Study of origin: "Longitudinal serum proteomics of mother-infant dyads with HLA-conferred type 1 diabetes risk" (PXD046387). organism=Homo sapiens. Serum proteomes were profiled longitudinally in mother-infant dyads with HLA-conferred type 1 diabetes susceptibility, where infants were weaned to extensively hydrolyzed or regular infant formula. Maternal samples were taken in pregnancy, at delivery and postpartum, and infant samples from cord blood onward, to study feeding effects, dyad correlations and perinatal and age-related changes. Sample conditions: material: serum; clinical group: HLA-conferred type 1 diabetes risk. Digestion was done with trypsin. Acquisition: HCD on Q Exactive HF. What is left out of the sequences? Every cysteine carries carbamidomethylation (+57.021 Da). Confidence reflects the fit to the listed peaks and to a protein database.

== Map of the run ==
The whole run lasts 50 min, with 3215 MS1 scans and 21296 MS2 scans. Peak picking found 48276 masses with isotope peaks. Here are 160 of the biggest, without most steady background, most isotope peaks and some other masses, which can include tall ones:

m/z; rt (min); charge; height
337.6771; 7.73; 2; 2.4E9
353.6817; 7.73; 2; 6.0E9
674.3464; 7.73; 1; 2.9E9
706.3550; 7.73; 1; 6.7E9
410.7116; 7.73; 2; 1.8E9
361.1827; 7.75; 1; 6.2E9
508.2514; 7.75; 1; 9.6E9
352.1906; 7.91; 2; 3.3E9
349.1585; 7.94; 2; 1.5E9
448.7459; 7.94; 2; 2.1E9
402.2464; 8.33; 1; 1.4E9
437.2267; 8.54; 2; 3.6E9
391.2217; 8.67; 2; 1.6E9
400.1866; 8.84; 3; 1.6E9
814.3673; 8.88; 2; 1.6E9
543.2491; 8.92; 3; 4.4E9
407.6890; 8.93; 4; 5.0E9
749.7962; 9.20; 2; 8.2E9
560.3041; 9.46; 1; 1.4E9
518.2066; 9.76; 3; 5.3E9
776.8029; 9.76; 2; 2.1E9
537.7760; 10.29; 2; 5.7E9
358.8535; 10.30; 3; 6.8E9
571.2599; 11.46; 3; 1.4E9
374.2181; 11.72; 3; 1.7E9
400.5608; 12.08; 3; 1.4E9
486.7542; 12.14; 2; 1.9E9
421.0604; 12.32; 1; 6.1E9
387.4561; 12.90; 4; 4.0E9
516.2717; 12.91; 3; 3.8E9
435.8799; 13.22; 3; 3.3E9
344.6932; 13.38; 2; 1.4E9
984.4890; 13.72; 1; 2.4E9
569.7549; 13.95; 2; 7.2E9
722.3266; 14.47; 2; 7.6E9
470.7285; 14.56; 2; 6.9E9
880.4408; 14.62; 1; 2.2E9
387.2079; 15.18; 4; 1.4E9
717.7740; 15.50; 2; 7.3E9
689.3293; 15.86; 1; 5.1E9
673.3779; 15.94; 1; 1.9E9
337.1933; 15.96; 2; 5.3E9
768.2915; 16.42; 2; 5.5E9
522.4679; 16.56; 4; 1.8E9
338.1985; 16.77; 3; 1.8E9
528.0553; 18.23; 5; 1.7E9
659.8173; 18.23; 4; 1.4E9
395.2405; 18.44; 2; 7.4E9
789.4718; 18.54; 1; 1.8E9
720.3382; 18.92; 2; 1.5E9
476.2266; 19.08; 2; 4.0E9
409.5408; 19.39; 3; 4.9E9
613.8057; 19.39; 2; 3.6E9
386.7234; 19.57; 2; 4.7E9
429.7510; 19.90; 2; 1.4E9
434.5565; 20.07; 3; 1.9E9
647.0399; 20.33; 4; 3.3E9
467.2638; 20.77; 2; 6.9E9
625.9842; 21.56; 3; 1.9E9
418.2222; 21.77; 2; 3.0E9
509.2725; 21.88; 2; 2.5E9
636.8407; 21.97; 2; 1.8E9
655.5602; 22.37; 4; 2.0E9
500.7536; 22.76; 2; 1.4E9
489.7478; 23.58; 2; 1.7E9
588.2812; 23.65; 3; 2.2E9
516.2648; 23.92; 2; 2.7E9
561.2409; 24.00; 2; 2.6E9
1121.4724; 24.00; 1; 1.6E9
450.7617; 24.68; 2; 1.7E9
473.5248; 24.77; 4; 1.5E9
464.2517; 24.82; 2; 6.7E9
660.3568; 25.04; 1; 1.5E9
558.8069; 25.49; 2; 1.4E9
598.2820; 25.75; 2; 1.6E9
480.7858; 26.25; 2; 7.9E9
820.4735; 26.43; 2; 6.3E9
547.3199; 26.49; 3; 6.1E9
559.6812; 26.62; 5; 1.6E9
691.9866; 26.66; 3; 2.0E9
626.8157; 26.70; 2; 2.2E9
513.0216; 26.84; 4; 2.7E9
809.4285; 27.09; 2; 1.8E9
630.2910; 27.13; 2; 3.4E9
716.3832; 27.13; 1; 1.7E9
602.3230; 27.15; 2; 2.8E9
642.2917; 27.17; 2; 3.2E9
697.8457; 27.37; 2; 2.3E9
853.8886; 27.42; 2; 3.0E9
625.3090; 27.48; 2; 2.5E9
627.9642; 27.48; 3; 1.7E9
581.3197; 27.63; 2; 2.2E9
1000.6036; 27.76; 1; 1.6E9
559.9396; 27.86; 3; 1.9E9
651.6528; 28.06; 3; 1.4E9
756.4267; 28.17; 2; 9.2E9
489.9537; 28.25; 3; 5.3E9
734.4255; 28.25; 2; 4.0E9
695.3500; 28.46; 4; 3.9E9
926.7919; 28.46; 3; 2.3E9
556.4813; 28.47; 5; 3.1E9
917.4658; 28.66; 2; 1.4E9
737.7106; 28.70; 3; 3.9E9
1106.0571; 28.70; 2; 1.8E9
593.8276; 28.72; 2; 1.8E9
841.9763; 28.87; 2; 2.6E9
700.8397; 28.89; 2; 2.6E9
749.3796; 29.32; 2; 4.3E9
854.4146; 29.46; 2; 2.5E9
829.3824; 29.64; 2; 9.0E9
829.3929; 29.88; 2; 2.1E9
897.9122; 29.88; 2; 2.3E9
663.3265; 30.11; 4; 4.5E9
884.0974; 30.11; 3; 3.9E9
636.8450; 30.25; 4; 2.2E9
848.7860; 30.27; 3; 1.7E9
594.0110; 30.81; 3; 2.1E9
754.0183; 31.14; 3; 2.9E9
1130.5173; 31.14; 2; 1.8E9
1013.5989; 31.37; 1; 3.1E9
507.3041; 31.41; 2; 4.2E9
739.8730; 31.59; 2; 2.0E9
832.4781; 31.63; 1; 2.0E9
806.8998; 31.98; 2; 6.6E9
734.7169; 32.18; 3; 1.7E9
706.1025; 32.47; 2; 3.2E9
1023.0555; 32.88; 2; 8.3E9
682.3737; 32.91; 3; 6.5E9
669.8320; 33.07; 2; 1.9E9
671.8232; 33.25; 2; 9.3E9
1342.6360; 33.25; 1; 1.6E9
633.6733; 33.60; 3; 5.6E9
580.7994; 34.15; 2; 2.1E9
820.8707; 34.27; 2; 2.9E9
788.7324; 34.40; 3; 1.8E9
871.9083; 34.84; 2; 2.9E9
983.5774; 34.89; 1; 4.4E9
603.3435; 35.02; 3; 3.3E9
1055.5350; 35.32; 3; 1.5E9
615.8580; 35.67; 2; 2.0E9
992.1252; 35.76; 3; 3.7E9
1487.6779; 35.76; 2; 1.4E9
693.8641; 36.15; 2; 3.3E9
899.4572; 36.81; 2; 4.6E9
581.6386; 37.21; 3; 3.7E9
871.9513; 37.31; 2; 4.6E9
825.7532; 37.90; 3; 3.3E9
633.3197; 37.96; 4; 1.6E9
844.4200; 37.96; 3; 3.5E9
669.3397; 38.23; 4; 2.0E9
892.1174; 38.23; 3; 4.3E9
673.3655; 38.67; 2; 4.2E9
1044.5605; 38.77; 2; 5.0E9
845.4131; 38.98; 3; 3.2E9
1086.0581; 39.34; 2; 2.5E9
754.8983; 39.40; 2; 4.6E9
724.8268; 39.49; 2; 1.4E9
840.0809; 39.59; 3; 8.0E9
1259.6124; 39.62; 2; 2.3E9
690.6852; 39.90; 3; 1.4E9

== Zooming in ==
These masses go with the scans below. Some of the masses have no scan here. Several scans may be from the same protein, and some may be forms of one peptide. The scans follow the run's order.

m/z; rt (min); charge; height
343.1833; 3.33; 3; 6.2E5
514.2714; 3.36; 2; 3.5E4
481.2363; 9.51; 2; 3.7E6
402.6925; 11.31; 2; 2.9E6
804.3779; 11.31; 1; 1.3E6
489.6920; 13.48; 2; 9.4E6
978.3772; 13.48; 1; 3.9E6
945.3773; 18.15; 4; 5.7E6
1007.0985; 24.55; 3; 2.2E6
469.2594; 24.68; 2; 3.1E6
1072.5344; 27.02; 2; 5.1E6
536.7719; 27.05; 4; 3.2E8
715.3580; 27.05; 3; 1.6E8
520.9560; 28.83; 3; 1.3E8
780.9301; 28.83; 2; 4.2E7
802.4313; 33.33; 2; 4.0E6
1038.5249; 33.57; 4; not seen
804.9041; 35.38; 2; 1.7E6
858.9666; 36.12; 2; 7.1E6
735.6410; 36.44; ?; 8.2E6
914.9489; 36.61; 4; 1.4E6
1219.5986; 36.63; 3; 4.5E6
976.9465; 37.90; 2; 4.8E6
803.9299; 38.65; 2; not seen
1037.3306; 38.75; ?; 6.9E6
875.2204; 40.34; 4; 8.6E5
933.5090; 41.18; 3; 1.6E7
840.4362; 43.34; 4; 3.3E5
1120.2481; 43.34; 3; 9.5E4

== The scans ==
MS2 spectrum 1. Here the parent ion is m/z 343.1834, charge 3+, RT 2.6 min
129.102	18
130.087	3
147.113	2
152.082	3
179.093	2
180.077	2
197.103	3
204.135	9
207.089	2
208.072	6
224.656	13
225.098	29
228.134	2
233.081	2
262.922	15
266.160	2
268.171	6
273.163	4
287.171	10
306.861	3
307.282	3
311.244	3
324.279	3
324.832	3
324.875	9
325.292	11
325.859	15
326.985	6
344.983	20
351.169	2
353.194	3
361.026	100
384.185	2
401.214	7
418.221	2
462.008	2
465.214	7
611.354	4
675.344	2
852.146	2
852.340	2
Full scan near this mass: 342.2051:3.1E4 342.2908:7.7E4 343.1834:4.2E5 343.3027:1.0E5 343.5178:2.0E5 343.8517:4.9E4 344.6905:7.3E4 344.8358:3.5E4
Top hit: SHKPLNM[Oxidation]GK 99%
Peak assignments: y1 147.113 | y2 204.135 | y3 351.169 | y4 465.214 | y6 675.344 | b2 225.098 | b3 353.194 | y1-H2O 129.102 | y1-NH3 130.087 | y3-CH4SO 287.171 | y4-CH4SO 401.214 | y6-CH4SO 611.354 | b2-H2O 207.089 | b5-H2O²⁺ 273.163 | a2 197.103

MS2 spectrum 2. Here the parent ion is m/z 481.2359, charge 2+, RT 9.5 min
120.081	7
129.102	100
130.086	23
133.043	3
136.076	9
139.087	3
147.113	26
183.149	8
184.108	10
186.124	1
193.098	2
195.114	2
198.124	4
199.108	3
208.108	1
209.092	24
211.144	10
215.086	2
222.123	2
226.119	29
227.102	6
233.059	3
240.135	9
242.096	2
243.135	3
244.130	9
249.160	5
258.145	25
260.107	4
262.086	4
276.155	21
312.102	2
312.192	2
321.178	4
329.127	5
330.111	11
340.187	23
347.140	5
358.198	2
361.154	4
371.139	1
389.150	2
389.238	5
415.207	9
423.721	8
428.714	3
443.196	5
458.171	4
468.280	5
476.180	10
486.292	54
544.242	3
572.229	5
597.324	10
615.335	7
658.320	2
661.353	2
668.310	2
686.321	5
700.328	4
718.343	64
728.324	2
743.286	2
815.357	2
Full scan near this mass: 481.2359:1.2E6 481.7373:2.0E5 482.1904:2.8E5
Top hit: KEEMPAT[Formyl]K 25%; alternatively something else 75%
Peak assignments: y1 147.113 | y2 276.155 | b2 258.145 | b6 686.321 | b7 815.357 | y1-H2O 129.102 | y1-NH3 130.086 | b2-H2O 240.135 | b6-H2O 668.310 | a6 658.320

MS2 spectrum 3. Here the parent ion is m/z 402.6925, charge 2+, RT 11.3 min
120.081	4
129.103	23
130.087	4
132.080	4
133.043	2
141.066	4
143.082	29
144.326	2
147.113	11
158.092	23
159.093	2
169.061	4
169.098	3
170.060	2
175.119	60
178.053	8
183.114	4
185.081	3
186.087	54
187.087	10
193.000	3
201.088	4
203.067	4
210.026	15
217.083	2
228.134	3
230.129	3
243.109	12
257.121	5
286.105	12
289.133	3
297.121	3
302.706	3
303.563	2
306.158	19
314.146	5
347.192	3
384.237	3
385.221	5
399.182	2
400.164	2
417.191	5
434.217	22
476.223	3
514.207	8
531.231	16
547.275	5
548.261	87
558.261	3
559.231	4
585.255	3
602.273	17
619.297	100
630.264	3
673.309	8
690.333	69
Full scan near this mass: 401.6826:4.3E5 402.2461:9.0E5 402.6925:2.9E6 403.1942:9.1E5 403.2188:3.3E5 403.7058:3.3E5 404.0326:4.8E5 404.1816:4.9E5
Top hit: [Carbamyl]-AAANQMR 90%
Peak assignments: y1 175.119 | y2 306.158 | y3 434.217 | y4 548.261 | y5 619.297 | y6 690.333 | b2 186.087 | b3 257.121 | b6 630.264 | y2-NH3 289.133 | y3-NH3 417.191 | y4-NH3 531.231 | y5-NH3 602.273 | y6-NH3 673.309 | a2 158.092 | int. AA 143.082 | int. NQ 243.109 | int. ANQ 314.146

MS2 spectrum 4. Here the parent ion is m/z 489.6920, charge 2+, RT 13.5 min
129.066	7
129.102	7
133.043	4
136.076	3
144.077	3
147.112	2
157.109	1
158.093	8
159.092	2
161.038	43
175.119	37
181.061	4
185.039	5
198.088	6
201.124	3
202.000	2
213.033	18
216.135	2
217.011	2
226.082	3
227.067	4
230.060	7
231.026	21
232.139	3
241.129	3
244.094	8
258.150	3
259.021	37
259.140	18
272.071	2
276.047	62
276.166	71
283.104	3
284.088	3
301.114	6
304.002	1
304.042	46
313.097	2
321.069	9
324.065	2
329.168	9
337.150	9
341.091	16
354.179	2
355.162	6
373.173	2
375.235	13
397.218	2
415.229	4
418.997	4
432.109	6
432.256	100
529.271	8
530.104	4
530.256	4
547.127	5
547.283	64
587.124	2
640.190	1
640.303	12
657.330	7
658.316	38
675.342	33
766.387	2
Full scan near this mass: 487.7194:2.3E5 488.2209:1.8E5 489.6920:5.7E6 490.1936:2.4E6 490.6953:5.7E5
Top hit: CCQ[Ammonia-loss]DGVTR 90%
Peak assignments: y1 175.119 | y2 276.166 | y3 375.235 | y4 432.256 | y5 547.283 | y6 658.316 | b2 321.069 | b4 547.127 | y1-H2O 157.109 | y1-NH3 158.093 | y2-NH3 259.140 | y4-NH3 415.229 | y5-H2O 529.271 | y5-NH3 530.256 | y6-H2O 640.303 | b4-NH3 530.104 | b5-NH3 587.124 | a1 133.043 | int. VT 201.124 | int. Q[Ammonia-loss]D 227.067 | int. CQ[Ammonia-loss] 272.071 | int. Q[Ammonia-loss]DG 284.088 | int. DGVT 373.173

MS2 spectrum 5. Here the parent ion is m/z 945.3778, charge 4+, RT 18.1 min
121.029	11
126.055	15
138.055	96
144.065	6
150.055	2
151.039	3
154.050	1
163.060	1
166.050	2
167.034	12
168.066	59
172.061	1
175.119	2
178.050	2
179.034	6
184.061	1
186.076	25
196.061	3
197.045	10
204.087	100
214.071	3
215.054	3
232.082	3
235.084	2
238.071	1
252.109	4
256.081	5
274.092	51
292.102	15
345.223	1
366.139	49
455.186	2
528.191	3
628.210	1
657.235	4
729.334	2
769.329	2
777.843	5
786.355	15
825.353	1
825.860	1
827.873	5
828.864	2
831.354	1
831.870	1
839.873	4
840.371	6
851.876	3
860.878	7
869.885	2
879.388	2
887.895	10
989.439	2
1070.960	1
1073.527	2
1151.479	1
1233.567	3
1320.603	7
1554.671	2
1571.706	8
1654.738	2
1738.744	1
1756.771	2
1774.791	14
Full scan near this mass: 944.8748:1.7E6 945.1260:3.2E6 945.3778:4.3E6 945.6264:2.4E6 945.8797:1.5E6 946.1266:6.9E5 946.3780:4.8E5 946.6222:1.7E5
Top hit: N[Glycan:HexNAc4Hex5NeuAc2]HSCEPCQTLAVR isolated at M+2 90%
Peak assignments: y1 175.119 | y3 345.223 | y9 1073.527 | y10 1233.567 | y11 1320.603 | y12²⁺ 729.334 | b2 252.109 | b5 628.210 | b2-NH3 235.084 | HexNAc fragment oxonium 138.055 | HexNAc fragment oxonium 144.065 | HexNAc-2H2O oxonium 168.066 | HexNAc-H2O oxonium 186.076 | HexNAc oxonium 204.087 | NeuAc-H2O oxonium 274.092 | NeuAc oxonium 292.102 | HexHexNAc oxonium 366.139 | Hex2HexNAc oxonium 528.191 | HexHexNAcNeuAc oxonium 657.235 | Y0²⁺ 786.355 | Y1²⁺ 887.895 | Y2²⁺ 989.439 | Y4²⁺ 1151.479 | Y0 1571.706 | Y1 1774.791

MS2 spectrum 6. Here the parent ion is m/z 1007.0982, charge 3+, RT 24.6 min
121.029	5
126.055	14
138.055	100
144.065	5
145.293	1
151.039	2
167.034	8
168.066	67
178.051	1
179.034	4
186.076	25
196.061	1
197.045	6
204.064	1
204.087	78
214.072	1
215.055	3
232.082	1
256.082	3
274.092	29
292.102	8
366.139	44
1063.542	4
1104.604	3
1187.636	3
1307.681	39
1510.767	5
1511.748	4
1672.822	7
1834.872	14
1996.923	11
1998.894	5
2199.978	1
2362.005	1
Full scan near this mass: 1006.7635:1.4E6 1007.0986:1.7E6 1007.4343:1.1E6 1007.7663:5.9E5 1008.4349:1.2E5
Top hit: no reliable match

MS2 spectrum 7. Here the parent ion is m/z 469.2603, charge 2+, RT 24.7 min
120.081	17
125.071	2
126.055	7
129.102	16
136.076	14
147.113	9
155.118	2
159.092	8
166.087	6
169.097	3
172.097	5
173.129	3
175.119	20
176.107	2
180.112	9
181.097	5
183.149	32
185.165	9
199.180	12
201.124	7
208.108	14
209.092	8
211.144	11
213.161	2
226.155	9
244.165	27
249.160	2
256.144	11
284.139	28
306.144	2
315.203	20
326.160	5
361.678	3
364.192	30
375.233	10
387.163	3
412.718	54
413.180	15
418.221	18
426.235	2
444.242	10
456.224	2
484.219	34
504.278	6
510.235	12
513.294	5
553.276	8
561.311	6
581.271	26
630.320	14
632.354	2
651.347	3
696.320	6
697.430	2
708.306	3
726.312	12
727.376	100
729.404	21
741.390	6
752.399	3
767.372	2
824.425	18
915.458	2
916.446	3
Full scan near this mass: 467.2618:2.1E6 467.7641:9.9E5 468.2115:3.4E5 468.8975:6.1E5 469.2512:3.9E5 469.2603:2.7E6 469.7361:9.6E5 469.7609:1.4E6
Top hit: IPPWEAPK 99%
Peak assignments: y1 147.113 | y2 244.165 | y3 315.203 | y4 444.242 | y5 630.320 | y6 727.376 | y6²⁺ 364.192 | y7 824.425 | y7²⁺ 412.718 | b2 211.144 | y1-H2O 129.102 | y2-H2O 226.155 | y4-H2O 426.235 | a2 183.149 | int. AP 169.097 | int. PW-CO 256.144 | int. PW 284.139 | int. WEA 387.163 | int. PWE 413.180 | int. PWEA 484.219 | int. PPWE 510.235 | int. PPWEA 581.271 | imm W 159.092

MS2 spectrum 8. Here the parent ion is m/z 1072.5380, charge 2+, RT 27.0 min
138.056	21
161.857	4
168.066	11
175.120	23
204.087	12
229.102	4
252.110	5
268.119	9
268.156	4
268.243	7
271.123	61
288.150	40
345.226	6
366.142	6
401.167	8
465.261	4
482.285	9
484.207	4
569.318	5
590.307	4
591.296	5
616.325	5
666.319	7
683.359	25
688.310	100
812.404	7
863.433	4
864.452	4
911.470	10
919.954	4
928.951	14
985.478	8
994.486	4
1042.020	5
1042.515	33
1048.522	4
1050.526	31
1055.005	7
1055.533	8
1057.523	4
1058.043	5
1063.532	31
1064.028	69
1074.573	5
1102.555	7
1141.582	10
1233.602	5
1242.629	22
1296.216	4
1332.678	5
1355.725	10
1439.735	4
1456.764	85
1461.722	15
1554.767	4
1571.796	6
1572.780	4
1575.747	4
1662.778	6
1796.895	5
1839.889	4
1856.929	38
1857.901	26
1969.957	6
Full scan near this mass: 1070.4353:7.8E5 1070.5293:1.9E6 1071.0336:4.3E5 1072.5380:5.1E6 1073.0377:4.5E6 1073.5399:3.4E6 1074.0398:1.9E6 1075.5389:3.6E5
Top hit: MRPSTDTITVMVENSHGLR 99%
Peak assignments: y1 175.120 | y3 345.226 | y4 482.285 | y5 569.318 | y6 683.359 | y7 812.404 | y8 911.470 | y9 1042.515 | y10 1141.582 | y11 1242.629 | y12 1355.725 | y13 1456.764 | y14 1571.796 | y17 1856.929 | b2 288.150 | b6 688.310 | b10 1102.555 | b11 1233.602 | b12 1332.678 | b13 1461.722 | b14 1575.747 | b15 1662.778 | b18 1969.957 | b18²⁺ 985.478 | y4-NH3 465.261 | y13-NH3 1439.735 | y14-NH3 1554.767 | y17-NH3 1839.889 | y17-H2O²⁺ 919.954 | b2-NH3 271.123 | precursor-H2O²⁺ 1063.532 | precursor-NH3²⁺ 1064.028 | int. PSTD 401.167

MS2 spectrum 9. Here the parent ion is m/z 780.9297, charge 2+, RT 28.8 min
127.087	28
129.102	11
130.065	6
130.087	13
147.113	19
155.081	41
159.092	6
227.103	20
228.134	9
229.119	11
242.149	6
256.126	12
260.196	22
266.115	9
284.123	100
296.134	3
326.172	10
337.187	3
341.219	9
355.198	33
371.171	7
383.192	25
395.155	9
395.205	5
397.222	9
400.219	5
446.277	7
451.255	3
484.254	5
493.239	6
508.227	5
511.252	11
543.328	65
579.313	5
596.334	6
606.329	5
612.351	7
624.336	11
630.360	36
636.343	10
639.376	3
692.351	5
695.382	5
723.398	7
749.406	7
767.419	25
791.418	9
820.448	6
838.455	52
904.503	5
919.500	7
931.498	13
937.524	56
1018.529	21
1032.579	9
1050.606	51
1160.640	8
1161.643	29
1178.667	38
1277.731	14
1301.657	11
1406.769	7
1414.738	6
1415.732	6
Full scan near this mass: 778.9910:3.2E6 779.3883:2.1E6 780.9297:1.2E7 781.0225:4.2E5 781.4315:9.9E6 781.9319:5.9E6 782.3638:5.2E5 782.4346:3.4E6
Top hit: GPEVQLVAHSPWLK 99%
Peak assignments: y1 147.113 | y2 260.196 | y3 446.277 | y4 543.328 | y5 630.360 | y6 767.419 | y7 838.455 | y8 937.524 | y9 1050.606 | y10 1178.667 | y11 1277.731 | y11²⁺ 639.376 | y12 1406.769 | b2 155.081 | b3 284.123 | b4 383.192 | b5 511.252 | b6 624.336 | b7 723.398 | b9 931.498 | b10 1018.529 | b12 1301.657 | b13 1414.738 | y1-H2O 129.102 | y1-NH3 130.087 | y5-H2O 612.351 | y6-H2O 749.406 | y7-H2O 820.448 | y10-NH3 1161.643 | y12-NH3²⁺ 695.382 | b3-H2O 266.115 | b5-H2O 493.239 | b6-H2O 606.329 | a2 127.087 | a3 256.126 | a4 355.198 | int. PE 227.103 | int. VQ 228.134 | int. EV 229.119 | int. QL 242.149 | int. AHS 296.134 | int. PEV 326.172 | int. VQL 341.219 | int. SPW 371.171 | int. VAHS 395.205 | int. PWL 397.222 | int. SPWL 484.254 | int. HSPW 508.227 | imm W 159.092 | b13 isotope 1415.732

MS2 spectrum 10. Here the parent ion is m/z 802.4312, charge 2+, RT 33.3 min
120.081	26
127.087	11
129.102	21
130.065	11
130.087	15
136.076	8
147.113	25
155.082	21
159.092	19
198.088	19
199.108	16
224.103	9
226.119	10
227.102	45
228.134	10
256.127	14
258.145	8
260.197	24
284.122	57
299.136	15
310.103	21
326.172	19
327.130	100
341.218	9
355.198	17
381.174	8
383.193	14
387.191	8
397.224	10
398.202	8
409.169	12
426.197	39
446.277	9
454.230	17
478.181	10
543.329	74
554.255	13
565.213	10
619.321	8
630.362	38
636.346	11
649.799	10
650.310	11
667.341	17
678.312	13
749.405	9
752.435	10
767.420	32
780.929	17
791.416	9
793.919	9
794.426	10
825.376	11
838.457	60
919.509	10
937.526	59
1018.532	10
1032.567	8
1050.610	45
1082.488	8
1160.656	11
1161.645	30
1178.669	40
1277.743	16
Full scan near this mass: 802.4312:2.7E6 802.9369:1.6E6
Compared with scan 9, the neutral mass is about 43.00 Da heavier. Recurring here: scan 9's y4, y5, y6, y7, y8, y9, y10 and y11. Shifted by that mass: that scan's b2 to 198.088, b3 to 327.130, b4 to 426.197, b5 to 554.255, b6 to 667.341.
Top hit: [Carbamyl]-GPEVQLVAHSPWLK 85%; alternatively something else 15%
Peak assignments: y1 147.113 | y2 260.197 | y3 446.277 | y4 543.329 | y5 630.362 | y6 767.420 | y7 838.457 | y8 937.526 | y9 1050.610 | y10 1178.669 | y11 1277.743 | b2 198.088 | b3 327.130 | b4 426.197 | b5 554.255 | b6 667.341 | y1-H2O 129.102 | y1-NH3 130.087 | y6-H2O 749.405 | y8-H2O 919.509 | y10-H2O 1160.656 | y10-NH3 1161.645 | b6-NH3 650.310 | a3 299.136 | a4 398.202 | precursor-NH3²⁺ 793.919 | int. PE-CO 199.108 | int. PE 227.102 | int. VQ 228.134 | int. PEV 326.172 | int. VQL 341.218 | int. PWL 397.224 | int. PEVQ 454.230 | imm W 159.092 | precursor-NH3²⁺ isotope 794.426

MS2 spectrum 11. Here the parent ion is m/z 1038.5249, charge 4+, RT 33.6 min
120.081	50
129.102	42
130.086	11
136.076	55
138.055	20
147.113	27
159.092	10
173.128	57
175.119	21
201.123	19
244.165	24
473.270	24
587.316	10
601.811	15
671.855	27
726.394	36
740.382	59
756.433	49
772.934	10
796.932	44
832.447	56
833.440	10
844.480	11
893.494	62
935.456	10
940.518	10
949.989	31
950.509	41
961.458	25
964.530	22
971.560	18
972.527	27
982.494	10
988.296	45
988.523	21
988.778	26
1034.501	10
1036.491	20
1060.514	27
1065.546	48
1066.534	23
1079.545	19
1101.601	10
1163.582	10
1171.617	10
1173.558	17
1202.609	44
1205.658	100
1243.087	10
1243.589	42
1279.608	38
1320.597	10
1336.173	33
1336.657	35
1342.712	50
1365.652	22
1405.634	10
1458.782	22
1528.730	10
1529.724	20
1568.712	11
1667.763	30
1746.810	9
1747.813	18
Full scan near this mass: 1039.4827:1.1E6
Top hit: RTLTSVSVFVDHHLAPSFYFVAFYYHGDHPVANSLR isolated at M+1 90%
Peak assignments: y1 175.119 | y7 756.433 | y8 893.494 | y10 1065.546 | y11 1202.609 | y11²⁺ 601.811 | y12 1365.652 | y13 1528.730 | y15 1746.810 | y22²⁺ 1279.608 | y23²⁺ 1336.173 | y25³⁺ 982.494 | b8 844.480 | b11 1205.658 | b12 1342.712 | b12²⁺ 671.855 | b13²⁺ 740.382 | b14²⁺ 796.932 | b15²⁺ 832.447 | b19²⁺ 1079.545 | int. SL-CO 173.128 | int. SL 201.123 | imm F 120.081 | imm Y 136.076 | y13 isotope 1529.724 | y15 isotope 1747.813

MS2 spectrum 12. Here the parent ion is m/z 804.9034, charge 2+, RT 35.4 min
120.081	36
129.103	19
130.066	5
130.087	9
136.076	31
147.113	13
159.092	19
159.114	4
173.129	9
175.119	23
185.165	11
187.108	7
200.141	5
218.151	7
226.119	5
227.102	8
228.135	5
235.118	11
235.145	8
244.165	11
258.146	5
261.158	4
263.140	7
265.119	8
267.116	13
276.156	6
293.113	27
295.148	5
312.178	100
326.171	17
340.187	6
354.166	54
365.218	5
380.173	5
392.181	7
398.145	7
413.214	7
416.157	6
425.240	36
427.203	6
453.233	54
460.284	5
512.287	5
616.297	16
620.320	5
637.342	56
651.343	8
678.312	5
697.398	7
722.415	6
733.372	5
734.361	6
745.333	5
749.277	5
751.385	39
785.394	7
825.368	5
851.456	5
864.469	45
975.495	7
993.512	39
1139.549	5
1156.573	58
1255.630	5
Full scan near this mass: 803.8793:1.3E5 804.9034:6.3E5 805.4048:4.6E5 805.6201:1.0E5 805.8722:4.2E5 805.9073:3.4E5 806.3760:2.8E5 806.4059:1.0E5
Top hit: EE[Dehydrated]LVYELNPLDHR 45%; alternatively E[Dehydrated]ELVYELNPLDHR 45%
Peak assignments (first sequence): y1 175.119 | y2 312.178 | y3 427.203 | y5 637.342 | y6 751.385 | y7 864.469 | y8 993.512 | y9 1156.573 | b3 354.166 | b4 453.233 | b5 616.297 | b6 745.333 | y2-NH3 295.148 | y5-NH3 620.320 | y6-H2O 733.372 | y6-NH3 734.361 | y8-H2O 975.495 | y9-NH3 1139.549 | a3 326.171 | a4 425.240 | int. LN-CO 200.141 | int. LN 228.135 | int. VY-CO 235.145 | int. VY 263.140 | int. YE-CO 265.119 | int. YE 293.113 | int. VYE 392.181 | imm Y 136.076

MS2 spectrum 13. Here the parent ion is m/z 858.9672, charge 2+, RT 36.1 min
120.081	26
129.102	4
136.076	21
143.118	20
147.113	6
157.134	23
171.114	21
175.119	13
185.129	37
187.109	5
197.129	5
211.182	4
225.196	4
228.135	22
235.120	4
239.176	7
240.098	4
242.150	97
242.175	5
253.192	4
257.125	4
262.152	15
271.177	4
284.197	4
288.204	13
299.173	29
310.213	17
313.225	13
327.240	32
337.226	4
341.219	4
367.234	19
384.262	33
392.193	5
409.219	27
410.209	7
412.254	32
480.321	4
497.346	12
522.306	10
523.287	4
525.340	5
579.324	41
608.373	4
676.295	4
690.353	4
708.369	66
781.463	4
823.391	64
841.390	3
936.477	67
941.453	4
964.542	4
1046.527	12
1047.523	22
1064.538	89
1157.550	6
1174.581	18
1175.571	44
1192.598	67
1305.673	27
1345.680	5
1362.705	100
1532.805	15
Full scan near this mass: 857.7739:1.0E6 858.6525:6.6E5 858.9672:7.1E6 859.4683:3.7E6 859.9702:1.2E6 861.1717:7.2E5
Top hit: LAGLGLQQLDEGLFSR 99%
Peak assignments: y1 175.119 | y2 262.152 | y3 409.219 | y4 522.306 | y5 579.324 | y6 708.369 | y7 823.391 | y8 936.477 | y9 1064.538 | y10 1192.598 | y11 1305.673 | y12 1362.705 | y14 1532.805 | b2 185.129 | b3 242.150 | b5 412.254 | b6 525.340 | b8 781.463 | y3-NH3 392.193 | y6-H2O 690.353 | y9-H2O 1046.527 | y9-NH3 1047.523 | y10-H2O 1174.581 | y10-NH3 1175.571 | y12-NH3 1345.680 | b4-H2O 337.226 | a2 157.134 | a5 384.262 | a6 497.346 | int. GL-CO 143.118 | int. GL 171.114 | int. GLG 228.135 | int. QQ 257.125 | int. LGL 284.197 | int. GLQ 299.173 | int. GLGL 341.219 | imm F 120.081

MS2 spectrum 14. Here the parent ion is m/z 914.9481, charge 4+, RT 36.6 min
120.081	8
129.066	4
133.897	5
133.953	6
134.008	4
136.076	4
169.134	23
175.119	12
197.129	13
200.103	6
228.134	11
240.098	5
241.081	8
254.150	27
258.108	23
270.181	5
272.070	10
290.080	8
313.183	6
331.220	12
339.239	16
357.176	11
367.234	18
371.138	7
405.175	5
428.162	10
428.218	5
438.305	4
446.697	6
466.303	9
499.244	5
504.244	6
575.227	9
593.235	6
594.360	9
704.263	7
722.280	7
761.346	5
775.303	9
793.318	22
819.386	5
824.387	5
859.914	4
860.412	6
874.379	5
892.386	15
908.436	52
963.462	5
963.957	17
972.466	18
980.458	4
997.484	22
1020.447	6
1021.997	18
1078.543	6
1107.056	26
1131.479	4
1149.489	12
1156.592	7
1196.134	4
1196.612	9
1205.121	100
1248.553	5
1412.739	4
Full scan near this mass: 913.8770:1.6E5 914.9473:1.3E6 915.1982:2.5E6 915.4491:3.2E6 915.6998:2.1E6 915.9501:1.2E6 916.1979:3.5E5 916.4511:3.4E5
Top hit: ECVGFEAVQEVPVGLVQPASATLYDYYNPERR 99%
Peak assignments: y1 175.119 | y2 331.220 | y7 997.484 | y7²⁺ 499.244 | y13²⁺ 824.387 | y14²⁺ 859.914 | y15²⁺ 908.436 | y16²⁺ 972.466 | y17²⁺ 1021.997 | y18²⁺ 1078.543 | y19²⁺ 1107.056 | y20²⁺ 1156.592 | y21²⁺ 1205.121 | b2 290.080 | b5 593.235 | b6 722.280 | b7 793.318 | b8 892.386 | b9 1020.447 | b10 1149.489 | b11 1248.553 | y7-NH3 980.458 | y16-H2O²⁺ 963.462 | y16-NH3²⁺ 963.957 | y21-NH3²⁺ 1196.612 | b2-H2O 272.070 | b3-H2O 371.138 | b4-H2O 428.162 | b5-H2O 575.227 | b6-H2O 704.263 | b7-H2O 775.303 | b8-H2O 874.379 | b10-H2O 1131.479 | int. VP-CO 169.134 | int. VP 197.129 | int. VQ 228.134 | int. QE-H2O 240.098 | int. PVG 254.150 | int. QE 258.108 | int. VGL 270.181 | int. VQE 357.176 | int. PVGL 367.234 | int. GFEA 405.175 | int. PVGLV 466.303 | int. PVGLVQ 594.360 | imm F 120.081 | imm Y 136.076 | y14²⁺ isotope 860.412

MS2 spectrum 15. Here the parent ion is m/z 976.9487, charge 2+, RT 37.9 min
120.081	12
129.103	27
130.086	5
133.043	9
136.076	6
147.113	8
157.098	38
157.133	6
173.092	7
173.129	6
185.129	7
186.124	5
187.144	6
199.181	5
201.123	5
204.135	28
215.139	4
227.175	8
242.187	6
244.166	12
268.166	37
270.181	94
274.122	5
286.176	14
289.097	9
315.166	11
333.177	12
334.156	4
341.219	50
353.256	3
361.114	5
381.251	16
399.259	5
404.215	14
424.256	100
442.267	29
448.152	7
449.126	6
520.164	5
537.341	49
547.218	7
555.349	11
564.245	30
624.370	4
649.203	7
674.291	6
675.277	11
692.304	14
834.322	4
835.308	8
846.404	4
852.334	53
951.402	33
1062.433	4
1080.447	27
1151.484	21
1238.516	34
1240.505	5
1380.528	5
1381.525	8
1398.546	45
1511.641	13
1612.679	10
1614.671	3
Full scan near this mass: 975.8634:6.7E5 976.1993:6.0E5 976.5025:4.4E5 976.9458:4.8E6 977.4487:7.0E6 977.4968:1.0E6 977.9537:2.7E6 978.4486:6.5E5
Top hit: [Carbamyl]-LLATLCSAEVCQCAEGK 90%
Peak assignments: y1 147.113 | y2 204.135 | y3 333.177 | y4 404.215 | y5 564.245 | y6 692.304 | y7 852.334 | y8 951.402 | y9 1080.447 | y10 1151.484 | y11 1238.516 | y12 1398.546 | y13 1511.641 | y14 1612.679 | b1 157.098 | b2 270.181 | b3 341.219 | b4 442.267 | b5 555.349 | y1-NH3 130.086 | y2-H2O 186.124 | y3-H2O 315.166 | y5-NH3 547.218 | y6-H2O 674.291 | y6-NH3 675.277 | y7-H2O 834.322 | y7-NH3 835.308 | y9-H2O 1062.433 | y12-H2O 1380.528 | y12-NH3 1381.525 | b4-H2O 424.256 | b5-H2O 537.341 | a1 129.103 | a2 242.187 | int. LA-CO 157.133 | int. AT 173.092 | int. LA 185.129 | int. TL-CO 187.144 | int. TL 215.139 | int. LAT-H2O 268.166 | int. LC 274.122 | int. LAT 286.176 | int. CQ 289.097 | int. LATL 399.259 | int. CSAE 448.152 | int. CQC 449.126 | int. CQCA 520.164 | imm C(cam) 133.043

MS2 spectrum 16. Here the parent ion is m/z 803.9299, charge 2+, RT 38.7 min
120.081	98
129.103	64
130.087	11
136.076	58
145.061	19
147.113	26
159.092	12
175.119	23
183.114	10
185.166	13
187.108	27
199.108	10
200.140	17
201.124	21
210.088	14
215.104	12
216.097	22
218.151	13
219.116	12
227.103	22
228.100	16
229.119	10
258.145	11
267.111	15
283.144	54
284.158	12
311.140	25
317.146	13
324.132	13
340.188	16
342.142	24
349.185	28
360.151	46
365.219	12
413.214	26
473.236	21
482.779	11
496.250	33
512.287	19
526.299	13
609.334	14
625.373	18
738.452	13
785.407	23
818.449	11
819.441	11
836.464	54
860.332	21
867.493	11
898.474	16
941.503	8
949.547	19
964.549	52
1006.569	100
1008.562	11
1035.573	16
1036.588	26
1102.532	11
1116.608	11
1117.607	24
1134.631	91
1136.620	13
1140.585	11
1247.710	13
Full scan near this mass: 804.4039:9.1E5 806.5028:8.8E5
Top hit: [Carbamyl]-TTNIQGINLLFSSR 90%
Peak assignments: y1 175.119 | y3 349.185 | y4 496.250 | y5 609.334 | y7 836.464 | y8 949.547 | y9 1006.569 | y10 1134.631 | y11 1247.710 | b1 145.061 | b3 360.151 | b4 473.236 | y7-H2O 818.449 | y7-NH3 819.441 | y10-H2O 1116.608 | y10-NH3 1117.607 | b2-H2O 228.100 | b3-H2O 342.142 | int. TN 216.097 | int. NIQG 413.214 | imm F 120.081

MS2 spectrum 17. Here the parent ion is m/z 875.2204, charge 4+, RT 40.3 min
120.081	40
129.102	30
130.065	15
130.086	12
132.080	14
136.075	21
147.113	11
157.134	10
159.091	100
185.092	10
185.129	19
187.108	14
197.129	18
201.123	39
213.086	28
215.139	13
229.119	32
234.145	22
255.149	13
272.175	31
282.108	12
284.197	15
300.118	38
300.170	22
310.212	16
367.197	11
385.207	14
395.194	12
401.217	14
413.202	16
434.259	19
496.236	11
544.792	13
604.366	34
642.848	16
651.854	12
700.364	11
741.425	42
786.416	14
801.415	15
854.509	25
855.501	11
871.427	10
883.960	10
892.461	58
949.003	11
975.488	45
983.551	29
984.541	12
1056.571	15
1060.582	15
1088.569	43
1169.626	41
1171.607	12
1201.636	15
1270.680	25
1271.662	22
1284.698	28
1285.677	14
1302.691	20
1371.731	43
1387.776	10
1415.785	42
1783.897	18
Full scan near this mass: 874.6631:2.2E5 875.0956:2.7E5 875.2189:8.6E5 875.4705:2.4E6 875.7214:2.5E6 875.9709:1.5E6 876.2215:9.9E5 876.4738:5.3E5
Top hit: VETVDRFQILTLWLPDSLTTWEIHGLSLSK 99%
Peak assignments: y1 147.113 | y2 234.145 | y4 434.259 | y6 604.366 | y7 741.425 | y8 854.509 | y9 983.551 | y10 1169.626 | y11 1270.680 | y12 1371.731 | y14²⁺ 786.416 | y16 1783.897 | y16²⁺ 892.461 | y17²⁺ 949.003 | b2 229.119 | b6 700.364 | b8 975.488 | b9 1088.569 | b9²⁺ 544.792 | b11 1302.691 | b11²⁺ 651.854 | b12 1415.785 | y1-H2O 129.102 | y1-NH3 130.086 | y16-NH3²⁺ 883.960 | b11-H2O 1284.698 | b11-NH3 1285.677 | b11-H2O²⁺ 642.848 | a2 201.123 | a9 1060.582 | int. PD-CO 185.092 | int. LT-H2O 197.129 | int. PD 213.086 | int. LT 215.139 | int. LW-CO 272.175 | int. PDS-H2O 282.108 | int. PDS 300.118 | int. LW 300.170 | int. TLW 401.217 | int. LPDS 413.202 | imm F 120.081 | imm W 159.091

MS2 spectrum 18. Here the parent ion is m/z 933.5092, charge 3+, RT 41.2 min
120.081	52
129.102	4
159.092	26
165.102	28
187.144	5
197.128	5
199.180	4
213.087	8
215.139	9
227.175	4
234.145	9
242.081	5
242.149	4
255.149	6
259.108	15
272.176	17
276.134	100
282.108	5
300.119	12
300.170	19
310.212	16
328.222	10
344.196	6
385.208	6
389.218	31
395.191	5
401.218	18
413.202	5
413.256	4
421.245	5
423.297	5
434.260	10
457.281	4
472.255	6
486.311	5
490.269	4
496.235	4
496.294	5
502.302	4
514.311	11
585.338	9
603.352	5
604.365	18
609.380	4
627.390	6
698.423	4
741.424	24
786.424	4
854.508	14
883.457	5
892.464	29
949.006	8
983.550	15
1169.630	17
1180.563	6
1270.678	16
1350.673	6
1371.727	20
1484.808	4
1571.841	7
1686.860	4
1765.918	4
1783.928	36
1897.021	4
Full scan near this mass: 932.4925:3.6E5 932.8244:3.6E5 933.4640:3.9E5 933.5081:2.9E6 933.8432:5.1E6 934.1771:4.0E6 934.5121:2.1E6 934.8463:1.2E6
Relative to scan 17, this peptide measures about 699.35 Da lighter. Recurring here: scan 17's y9, y10, y11, y12, y14²⁺, y16, y16²⁺ and y17²⁺. Moved by the same mass: that scan's b8 to 276.134 (b2 here), b9 to 389.218 (b3 here), b11 to 603.352 (b5 here).
Top hit: FQILTLWLPDSLTTWEIHGLSLSK 99%
Peak assignments: y2 234.145 | y4 434.260 | y6 604.365 | y7 741.424 | y8 854.508 | y9 983.550 | y10 1169.630 | y11 1270.678 | y12 1371.727 | y13 1484.808 | y14 1571.841 | y14²⁺ 786.424 | y15 1686.860 | y16 1783.928 | y16²⁺ 892.464 | y17 1897.021 | y17²⁺ 949.006 | b2 276.134 | b3 389.218 | b4 502.302 | b5 603.352 | y1-H2O 129.102 | y16-H2O 1765.918 | y16-H2O²⁺ 883.457 | b2-NH3 259.108 | b5-H2O 585.338 | b6-H2O 698.423 | int. LT-CO 187.144 | int. LT-H2O 197.128 | int. IL-CO 199.180 | int. PD 213.087 | int. LT 215.139 | int. IL 227.175 | int. QI 242.149 | int. LW-CO 272.176 | int. PDS-H2O 282.108 | int. PDS 300.119 | int. LW 300.170 | int. ILT-H2O 310.212 | int. ILT 328.222 | int. TLW 401.218 | int. LPDS 413.202 | int. LWL 413.256 | imm F 120.081 | imm W 159.092

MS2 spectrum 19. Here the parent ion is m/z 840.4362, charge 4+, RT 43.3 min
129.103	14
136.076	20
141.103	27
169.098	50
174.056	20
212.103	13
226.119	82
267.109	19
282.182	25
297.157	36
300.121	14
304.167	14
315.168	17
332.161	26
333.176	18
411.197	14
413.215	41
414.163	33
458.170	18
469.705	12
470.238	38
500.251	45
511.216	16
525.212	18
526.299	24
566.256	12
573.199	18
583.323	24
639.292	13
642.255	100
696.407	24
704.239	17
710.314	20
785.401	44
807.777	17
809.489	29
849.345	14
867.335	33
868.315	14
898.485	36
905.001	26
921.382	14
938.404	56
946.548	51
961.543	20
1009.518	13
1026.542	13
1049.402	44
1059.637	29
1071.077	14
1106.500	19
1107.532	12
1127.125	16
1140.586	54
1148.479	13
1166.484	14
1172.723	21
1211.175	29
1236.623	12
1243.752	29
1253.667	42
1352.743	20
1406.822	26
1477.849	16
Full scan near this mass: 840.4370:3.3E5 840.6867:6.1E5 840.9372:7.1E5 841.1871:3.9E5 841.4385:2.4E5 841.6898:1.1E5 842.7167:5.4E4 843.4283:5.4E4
Top hit: NPSDPMPQAPALW[Dioxidation]IETTAYALLHLLLHEGK 85%; alternatively something else 15%
Peak assignments: y3 333.176 | y4 470.238 | y5 583.323 | y6 696.407 | y7 809.489 | y8 946.548 | y9 1059.637 | y10 1172.723 | y11 1243.752 | y12 1406.822 | y13 1477.849 | y16²⁺ 905.001 | y17²⁺ 961.543 | y19²⁺ 1127.125 | y21²⁺ 1211.175 | y21³⁺ 807.777 | b2 212.103 | b4 414.163 | b5 511.216 | b6 642.255 | b9 938.404 | b11 1106.500 | b27³⁺ 1009.518 | y1-H2O 129.103 | y3-H2O 315.168 | b8-H2O 849.345 | b9-NH3 921.382 | int. AP-CO 141.103 | int. AP 169.098 | int. PQ 226.119 | int. HE 267.109 | int. PAL 282.182 | int. PQA 297.157 | int. PSD 300.121 | int. LW[Dioxidation]-CO 304.167 | int. LW[Dioxidation] 332.161 | int. PALW[Dioxidation] 500.251 | imm Y 136.076

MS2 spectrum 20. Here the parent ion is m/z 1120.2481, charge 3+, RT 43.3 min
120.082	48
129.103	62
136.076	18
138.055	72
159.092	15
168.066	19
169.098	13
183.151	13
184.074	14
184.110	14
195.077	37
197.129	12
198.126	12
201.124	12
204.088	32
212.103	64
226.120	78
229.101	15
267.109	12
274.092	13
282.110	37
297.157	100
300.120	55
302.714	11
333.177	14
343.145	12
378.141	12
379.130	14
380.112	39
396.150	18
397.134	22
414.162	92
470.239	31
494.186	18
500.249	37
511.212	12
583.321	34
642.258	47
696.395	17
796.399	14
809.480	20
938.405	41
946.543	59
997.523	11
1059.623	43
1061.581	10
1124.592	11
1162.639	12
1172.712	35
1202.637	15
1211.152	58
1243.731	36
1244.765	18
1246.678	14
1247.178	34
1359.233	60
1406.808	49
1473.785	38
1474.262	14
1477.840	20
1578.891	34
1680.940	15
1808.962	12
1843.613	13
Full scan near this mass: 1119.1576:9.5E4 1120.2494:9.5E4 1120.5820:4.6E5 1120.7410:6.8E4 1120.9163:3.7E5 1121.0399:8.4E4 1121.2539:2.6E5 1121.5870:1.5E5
Same neutral mass as scan 19, at another charge and at about the same time. The peaks in common include scan 19's y7, y8, y9, y10, y11, y12, y13 and y21²⁺.
Top hit: NPSDPMPQAPALW[Dioxidation]IETTAYALLHLLLHEGK 80%; alternatively something else 20%
Peak assignments: y3 333.177 | y4 470.239 | y5 583.321 | y6 696.395 | y7 809.480 | y8 946.543 | y9 1059.623 | y10 1172.712 | y11 1243.731 | y12 1406.808 | y13 1477.840 | y14 1578.891 | y16 1808.962 | y20²⁺ 1162.639 | y21²⁺ 1211.152 | y22²⁺ 1246.678 | y24²⁺ 1359.233 | b2 212.103 | b4 414.162 | b5 511.212 | b6 642.258 | b9 938.405 | y1-H2O 129.103 | y18-H2O²⁺ 1061.581 | y21-NH3²⁺ 1202.637 | b2-NH3 195.077 | b3-NH3 282.110 | b4-H2O 396.150 | b4-NH3 397.134 | b5-NH3 494.186 | a2 184.110 | int. AP 169.098 | int. PQ 226.120 | int. PM 229.101 | int. HE 267.109 | int. PQA 297.157 | int. PSD 300.120 | int. PALW[Dioxidation] 500.249 | imm Y 136.076 | imm W 159.092 | y22²⁺ isotope 1247.178

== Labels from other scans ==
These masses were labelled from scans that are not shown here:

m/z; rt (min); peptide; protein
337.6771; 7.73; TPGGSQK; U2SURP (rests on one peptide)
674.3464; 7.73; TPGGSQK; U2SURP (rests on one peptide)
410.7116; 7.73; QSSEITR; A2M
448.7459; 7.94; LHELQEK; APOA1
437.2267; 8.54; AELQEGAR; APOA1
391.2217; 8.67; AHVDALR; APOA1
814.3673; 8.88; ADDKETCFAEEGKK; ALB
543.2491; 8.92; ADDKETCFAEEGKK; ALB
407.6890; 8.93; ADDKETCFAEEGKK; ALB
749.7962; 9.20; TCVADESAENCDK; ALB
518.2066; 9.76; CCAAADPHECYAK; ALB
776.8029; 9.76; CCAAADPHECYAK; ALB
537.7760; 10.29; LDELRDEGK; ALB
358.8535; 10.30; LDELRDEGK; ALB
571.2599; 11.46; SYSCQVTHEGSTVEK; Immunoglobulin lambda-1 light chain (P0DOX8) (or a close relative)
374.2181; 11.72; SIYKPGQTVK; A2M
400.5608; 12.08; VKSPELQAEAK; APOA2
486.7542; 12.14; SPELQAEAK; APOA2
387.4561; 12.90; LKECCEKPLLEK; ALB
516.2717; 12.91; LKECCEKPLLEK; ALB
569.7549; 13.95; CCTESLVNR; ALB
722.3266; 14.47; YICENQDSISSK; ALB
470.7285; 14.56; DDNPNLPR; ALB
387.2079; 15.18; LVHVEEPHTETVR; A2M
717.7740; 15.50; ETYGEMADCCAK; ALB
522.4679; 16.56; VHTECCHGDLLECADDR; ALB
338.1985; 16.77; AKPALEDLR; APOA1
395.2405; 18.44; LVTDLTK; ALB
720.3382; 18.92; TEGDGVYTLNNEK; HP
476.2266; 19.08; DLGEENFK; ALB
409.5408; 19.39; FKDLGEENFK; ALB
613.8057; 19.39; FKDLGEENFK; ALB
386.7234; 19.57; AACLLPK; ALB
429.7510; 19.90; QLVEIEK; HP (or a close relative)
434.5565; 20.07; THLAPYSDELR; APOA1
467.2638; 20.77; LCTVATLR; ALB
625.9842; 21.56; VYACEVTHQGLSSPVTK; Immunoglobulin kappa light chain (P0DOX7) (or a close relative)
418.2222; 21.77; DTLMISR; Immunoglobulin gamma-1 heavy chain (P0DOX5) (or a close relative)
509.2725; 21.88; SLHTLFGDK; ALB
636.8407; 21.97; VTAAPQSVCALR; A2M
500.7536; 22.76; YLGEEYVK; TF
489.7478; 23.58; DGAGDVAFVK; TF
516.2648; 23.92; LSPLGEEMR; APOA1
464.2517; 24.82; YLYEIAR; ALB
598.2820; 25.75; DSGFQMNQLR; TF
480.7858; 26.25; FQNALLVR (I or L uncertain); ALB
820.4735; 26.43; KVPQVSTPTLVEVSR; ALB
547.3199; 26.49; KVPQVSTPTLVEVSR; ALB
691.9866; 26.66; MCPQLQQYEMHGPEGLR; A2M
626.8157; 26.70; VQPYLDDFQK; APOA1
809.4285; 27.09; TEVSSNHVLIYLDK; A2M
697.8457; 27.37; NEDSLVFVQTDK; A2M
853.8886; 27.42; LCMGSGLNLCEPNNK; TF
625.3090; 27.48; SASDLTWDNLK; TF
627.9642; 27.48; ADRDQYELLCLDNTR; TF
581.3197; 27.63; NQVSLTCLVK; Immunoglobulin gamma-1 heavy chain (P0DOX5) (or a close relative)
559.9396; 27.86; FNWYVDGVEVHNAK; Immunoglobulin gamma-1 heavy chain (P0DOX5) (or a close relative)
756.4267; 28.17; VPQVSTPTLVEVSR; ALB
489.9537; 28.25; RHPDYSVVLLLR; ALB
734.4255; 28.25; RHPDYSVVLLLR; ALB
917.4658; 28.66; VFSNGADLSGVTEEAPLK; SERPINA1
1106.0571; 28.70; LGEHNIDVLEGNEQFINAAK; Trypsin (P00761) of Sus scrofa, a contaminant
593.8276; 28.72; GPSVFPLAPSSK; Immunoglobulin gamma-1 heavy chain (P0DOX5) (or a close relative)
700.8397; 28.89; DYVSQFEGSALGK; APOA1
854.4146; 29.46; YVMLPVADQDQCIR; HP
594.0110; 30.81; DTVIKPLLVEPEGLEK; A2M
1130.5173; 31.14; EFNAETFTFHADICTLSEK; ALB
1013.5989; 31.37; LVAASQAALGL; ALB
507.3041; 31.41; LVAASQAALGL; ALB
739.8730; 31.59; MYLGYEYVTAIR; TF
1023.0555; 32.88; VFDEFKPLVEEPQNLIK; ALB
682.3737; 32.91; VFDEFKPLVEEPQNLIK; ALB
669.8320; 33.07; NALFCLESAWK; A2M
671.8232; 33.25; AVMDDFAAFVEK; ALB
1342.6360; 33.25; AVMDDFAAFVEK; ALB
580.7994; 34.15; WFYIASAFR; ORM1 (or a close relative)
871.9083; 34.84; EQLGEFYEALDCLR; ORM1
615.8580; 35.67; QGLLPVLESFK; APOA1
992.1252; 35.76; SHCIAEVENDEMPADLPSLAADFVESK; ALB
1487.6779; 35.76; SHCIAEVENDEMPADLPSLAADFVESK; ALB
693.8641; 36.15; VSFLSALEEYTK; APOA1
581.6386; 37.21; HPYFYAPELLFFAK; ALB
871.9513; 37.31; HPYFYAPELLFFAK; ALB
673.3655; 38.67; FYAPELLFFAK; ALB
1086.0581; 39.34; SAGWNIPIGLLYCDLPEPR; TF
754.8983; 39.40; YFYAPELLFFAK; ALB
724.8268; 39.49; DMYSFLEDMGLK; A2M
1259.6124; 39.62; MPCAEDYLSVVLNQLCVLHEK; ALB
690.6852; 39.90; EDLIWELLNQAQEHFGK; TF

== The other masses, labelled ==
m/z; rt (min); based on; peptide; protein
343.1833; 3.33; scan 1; SHKPLNM[Oxidation]GK; C4B (or a close relative)
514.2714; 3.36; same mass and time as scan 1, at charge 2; SHKPLNM[Oxidation]GK; C4B (or a close relative)
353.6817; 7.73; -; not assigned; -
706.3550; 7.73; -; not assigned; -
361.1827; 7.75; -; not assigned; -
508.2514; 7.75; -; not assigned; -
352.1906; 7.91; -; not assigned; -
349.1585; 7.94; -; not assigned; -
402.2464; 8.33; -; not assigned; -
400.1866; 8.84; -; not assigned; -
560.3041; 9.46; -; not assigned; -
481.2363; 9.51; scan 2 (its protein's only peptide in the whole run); KEEMPAT[Formyl]K (only a guess); NUP153 (or a close relative), if the peptide is right (rests on one peptide)
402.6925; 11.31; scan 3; [Carbamyl]-AAANQMR; C4B (or a close relative)
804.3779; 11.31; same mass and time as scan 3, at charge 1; [Carbamyl]-AAANQMR; C4B (or a close relative)
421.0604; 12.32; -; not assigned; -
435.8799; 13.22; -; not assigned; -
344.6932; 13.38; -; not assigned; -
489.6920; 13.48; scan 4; CCQ[Ammonia-loss]DGVTR; C4B (or a close relative)
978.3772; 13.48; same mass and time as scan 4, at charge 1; CCQ[Ammonia-loss]DGVTR; C4B (or a close relative)
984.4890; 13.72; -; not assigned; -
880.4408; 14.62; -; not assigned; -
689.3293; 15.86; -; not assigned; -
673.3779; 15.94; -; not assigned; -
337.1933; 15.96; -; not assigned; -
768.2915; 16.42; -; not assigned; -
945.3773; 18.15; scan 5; N[Glycan:HexNAc4Hex5NeuAc2]HSCEPCQTLAVR isolated at M+2; F12
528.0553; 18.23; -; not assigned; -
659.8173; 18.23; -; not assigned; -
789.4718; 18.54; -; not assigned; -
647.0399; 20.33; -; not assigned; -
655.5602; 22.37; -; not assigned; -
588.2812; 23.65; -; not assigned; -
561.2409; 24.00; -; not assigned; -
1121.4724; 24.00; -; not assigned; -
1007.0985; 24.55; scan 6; not assigned; -
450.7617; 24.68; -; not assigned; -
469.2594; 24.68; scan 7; IPPWEAPK; F12
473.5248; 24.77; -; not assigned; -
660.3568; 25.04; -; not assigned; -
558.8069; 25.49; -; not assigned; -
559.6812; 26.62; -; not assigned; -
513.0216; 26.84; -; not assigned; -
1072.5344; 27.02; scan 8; MRPSTDTITVMVENSHGLR; C4B (or a close relative)
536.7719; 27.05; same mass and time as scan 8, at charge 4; MRPSTDTITVMVENSHGLR; C4B (or a close relative)
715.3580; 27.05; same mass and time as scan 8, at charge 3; MRPSTDTITVMVENSHGLR; C4B (or a close relative)
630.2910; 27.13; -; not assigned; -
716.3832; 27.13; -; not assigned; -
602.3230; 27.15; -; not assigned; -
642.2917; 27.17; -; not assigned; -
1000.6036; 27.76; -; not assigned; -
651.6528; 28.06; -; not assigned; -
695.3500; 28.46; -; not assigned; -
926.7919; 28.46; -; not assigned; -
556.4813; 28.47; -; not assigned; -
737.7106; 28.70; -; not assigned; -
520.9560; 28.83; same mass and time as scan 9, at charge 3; GPEVQLVAHSPWLK; C4B (or a close relative)
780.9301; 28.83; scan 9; GPEVQLVAHSPWLK; C4B (or a close relative)
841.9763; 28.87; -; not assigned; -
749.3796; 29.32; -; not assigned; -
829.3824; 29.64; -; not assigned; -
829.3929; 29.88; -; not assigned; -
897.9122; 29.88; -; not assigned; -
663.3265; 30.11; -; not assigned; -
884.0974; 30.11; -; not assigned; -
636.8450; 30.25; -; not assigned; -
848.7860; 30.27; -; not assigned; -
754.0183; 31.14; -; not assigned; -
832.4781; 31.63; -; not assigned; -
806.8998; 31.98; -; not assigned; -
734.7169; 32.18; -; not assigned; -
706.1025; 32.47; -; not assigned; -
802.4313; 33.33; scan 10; [Carbamyl]-GPEVQLVAHSPWLK; C4B (or a close relative)
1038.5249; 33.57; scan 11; RTLTSVSVFVDHHLAPSFYFVAFYYHGDHPVANSLR isolated at M+1; C4B (or a close relative)
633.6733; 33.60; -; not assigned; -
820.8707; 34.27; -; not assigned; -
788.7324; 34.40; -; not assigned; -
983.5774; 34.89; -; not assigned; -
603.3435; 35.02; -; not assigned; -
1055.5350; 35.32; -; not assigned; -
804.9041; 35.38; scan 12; EE[Dehydrated]LVYELNPLDHR (site uncertain); C4B (or a close relative)
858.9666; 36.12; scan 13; LAGLGLQQLDEGLFSR; VASN
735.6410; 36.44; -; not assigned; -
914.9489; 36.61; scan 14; ECVGFEAVQEVPVGLVQPASATLYDYYNPERR; C4B (or a close relative)
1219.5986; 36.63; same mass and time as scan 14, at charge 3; ECVGFEAVQEVPVGLVQPASATLYDYYNPERR; C4B (or a close relative)
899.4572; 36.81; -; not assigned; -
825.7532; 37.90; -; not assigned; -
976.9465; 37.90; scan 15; [Carbamyl]-LLATLCSAEVCQCAEGK; C4B (or a close relative)
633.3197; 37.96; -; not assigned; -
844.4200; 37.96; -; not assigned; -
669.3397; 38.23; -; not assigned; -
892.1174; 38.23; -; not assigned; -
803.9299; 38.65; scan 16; [Carbamyl]-TTNIQGINLLFSSR; C4B (or a close relative)
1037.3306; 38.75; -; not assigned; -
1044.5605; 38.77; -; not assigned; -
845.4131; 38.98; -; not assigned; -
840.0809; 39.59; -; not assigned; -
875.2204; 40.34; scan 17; VETVDRFQILTLWLPDSLTTWEIHGLSLSK; C4B (or a close relative)
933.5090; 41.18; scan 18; FQILTLWLPDSLTTWEIHGLSLSK; C4B (or a close relative)
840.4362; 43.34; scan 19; NPSDPMPQAPALW[Dioxidation]IETTAYALLHLLLHEGK; C4B (or a close relative)
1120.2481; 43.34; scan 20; NPSDPMPQAPALW[Dioxidation]IETTAYALLHLLLHEGK (uncertain); C4B (or a close relative), if the peptide is right

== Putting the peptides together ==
- Scans 1, 3, 4, 8, 9, 10, 11, 12, 14, 15, 16, 17, 18 and 19: 13 peptides of Complement C4-B (C4B, P0C0L5). These scans cover residues 105-118, 124-137, 167-185, 524-559, 615-623, 702-709, 786-815, 942-954, 1249-1278, 1534-1565, 1578-1594 and 1659-1665 of its 1744 residues. Each could also come from a close relative. Scan 20 may belong here too.
- Scans 5 and 7: 2 peptides of Coagulation factor XII (F12, P00748). These scans cover residues 20-27 and 433-445 of its 615 residues.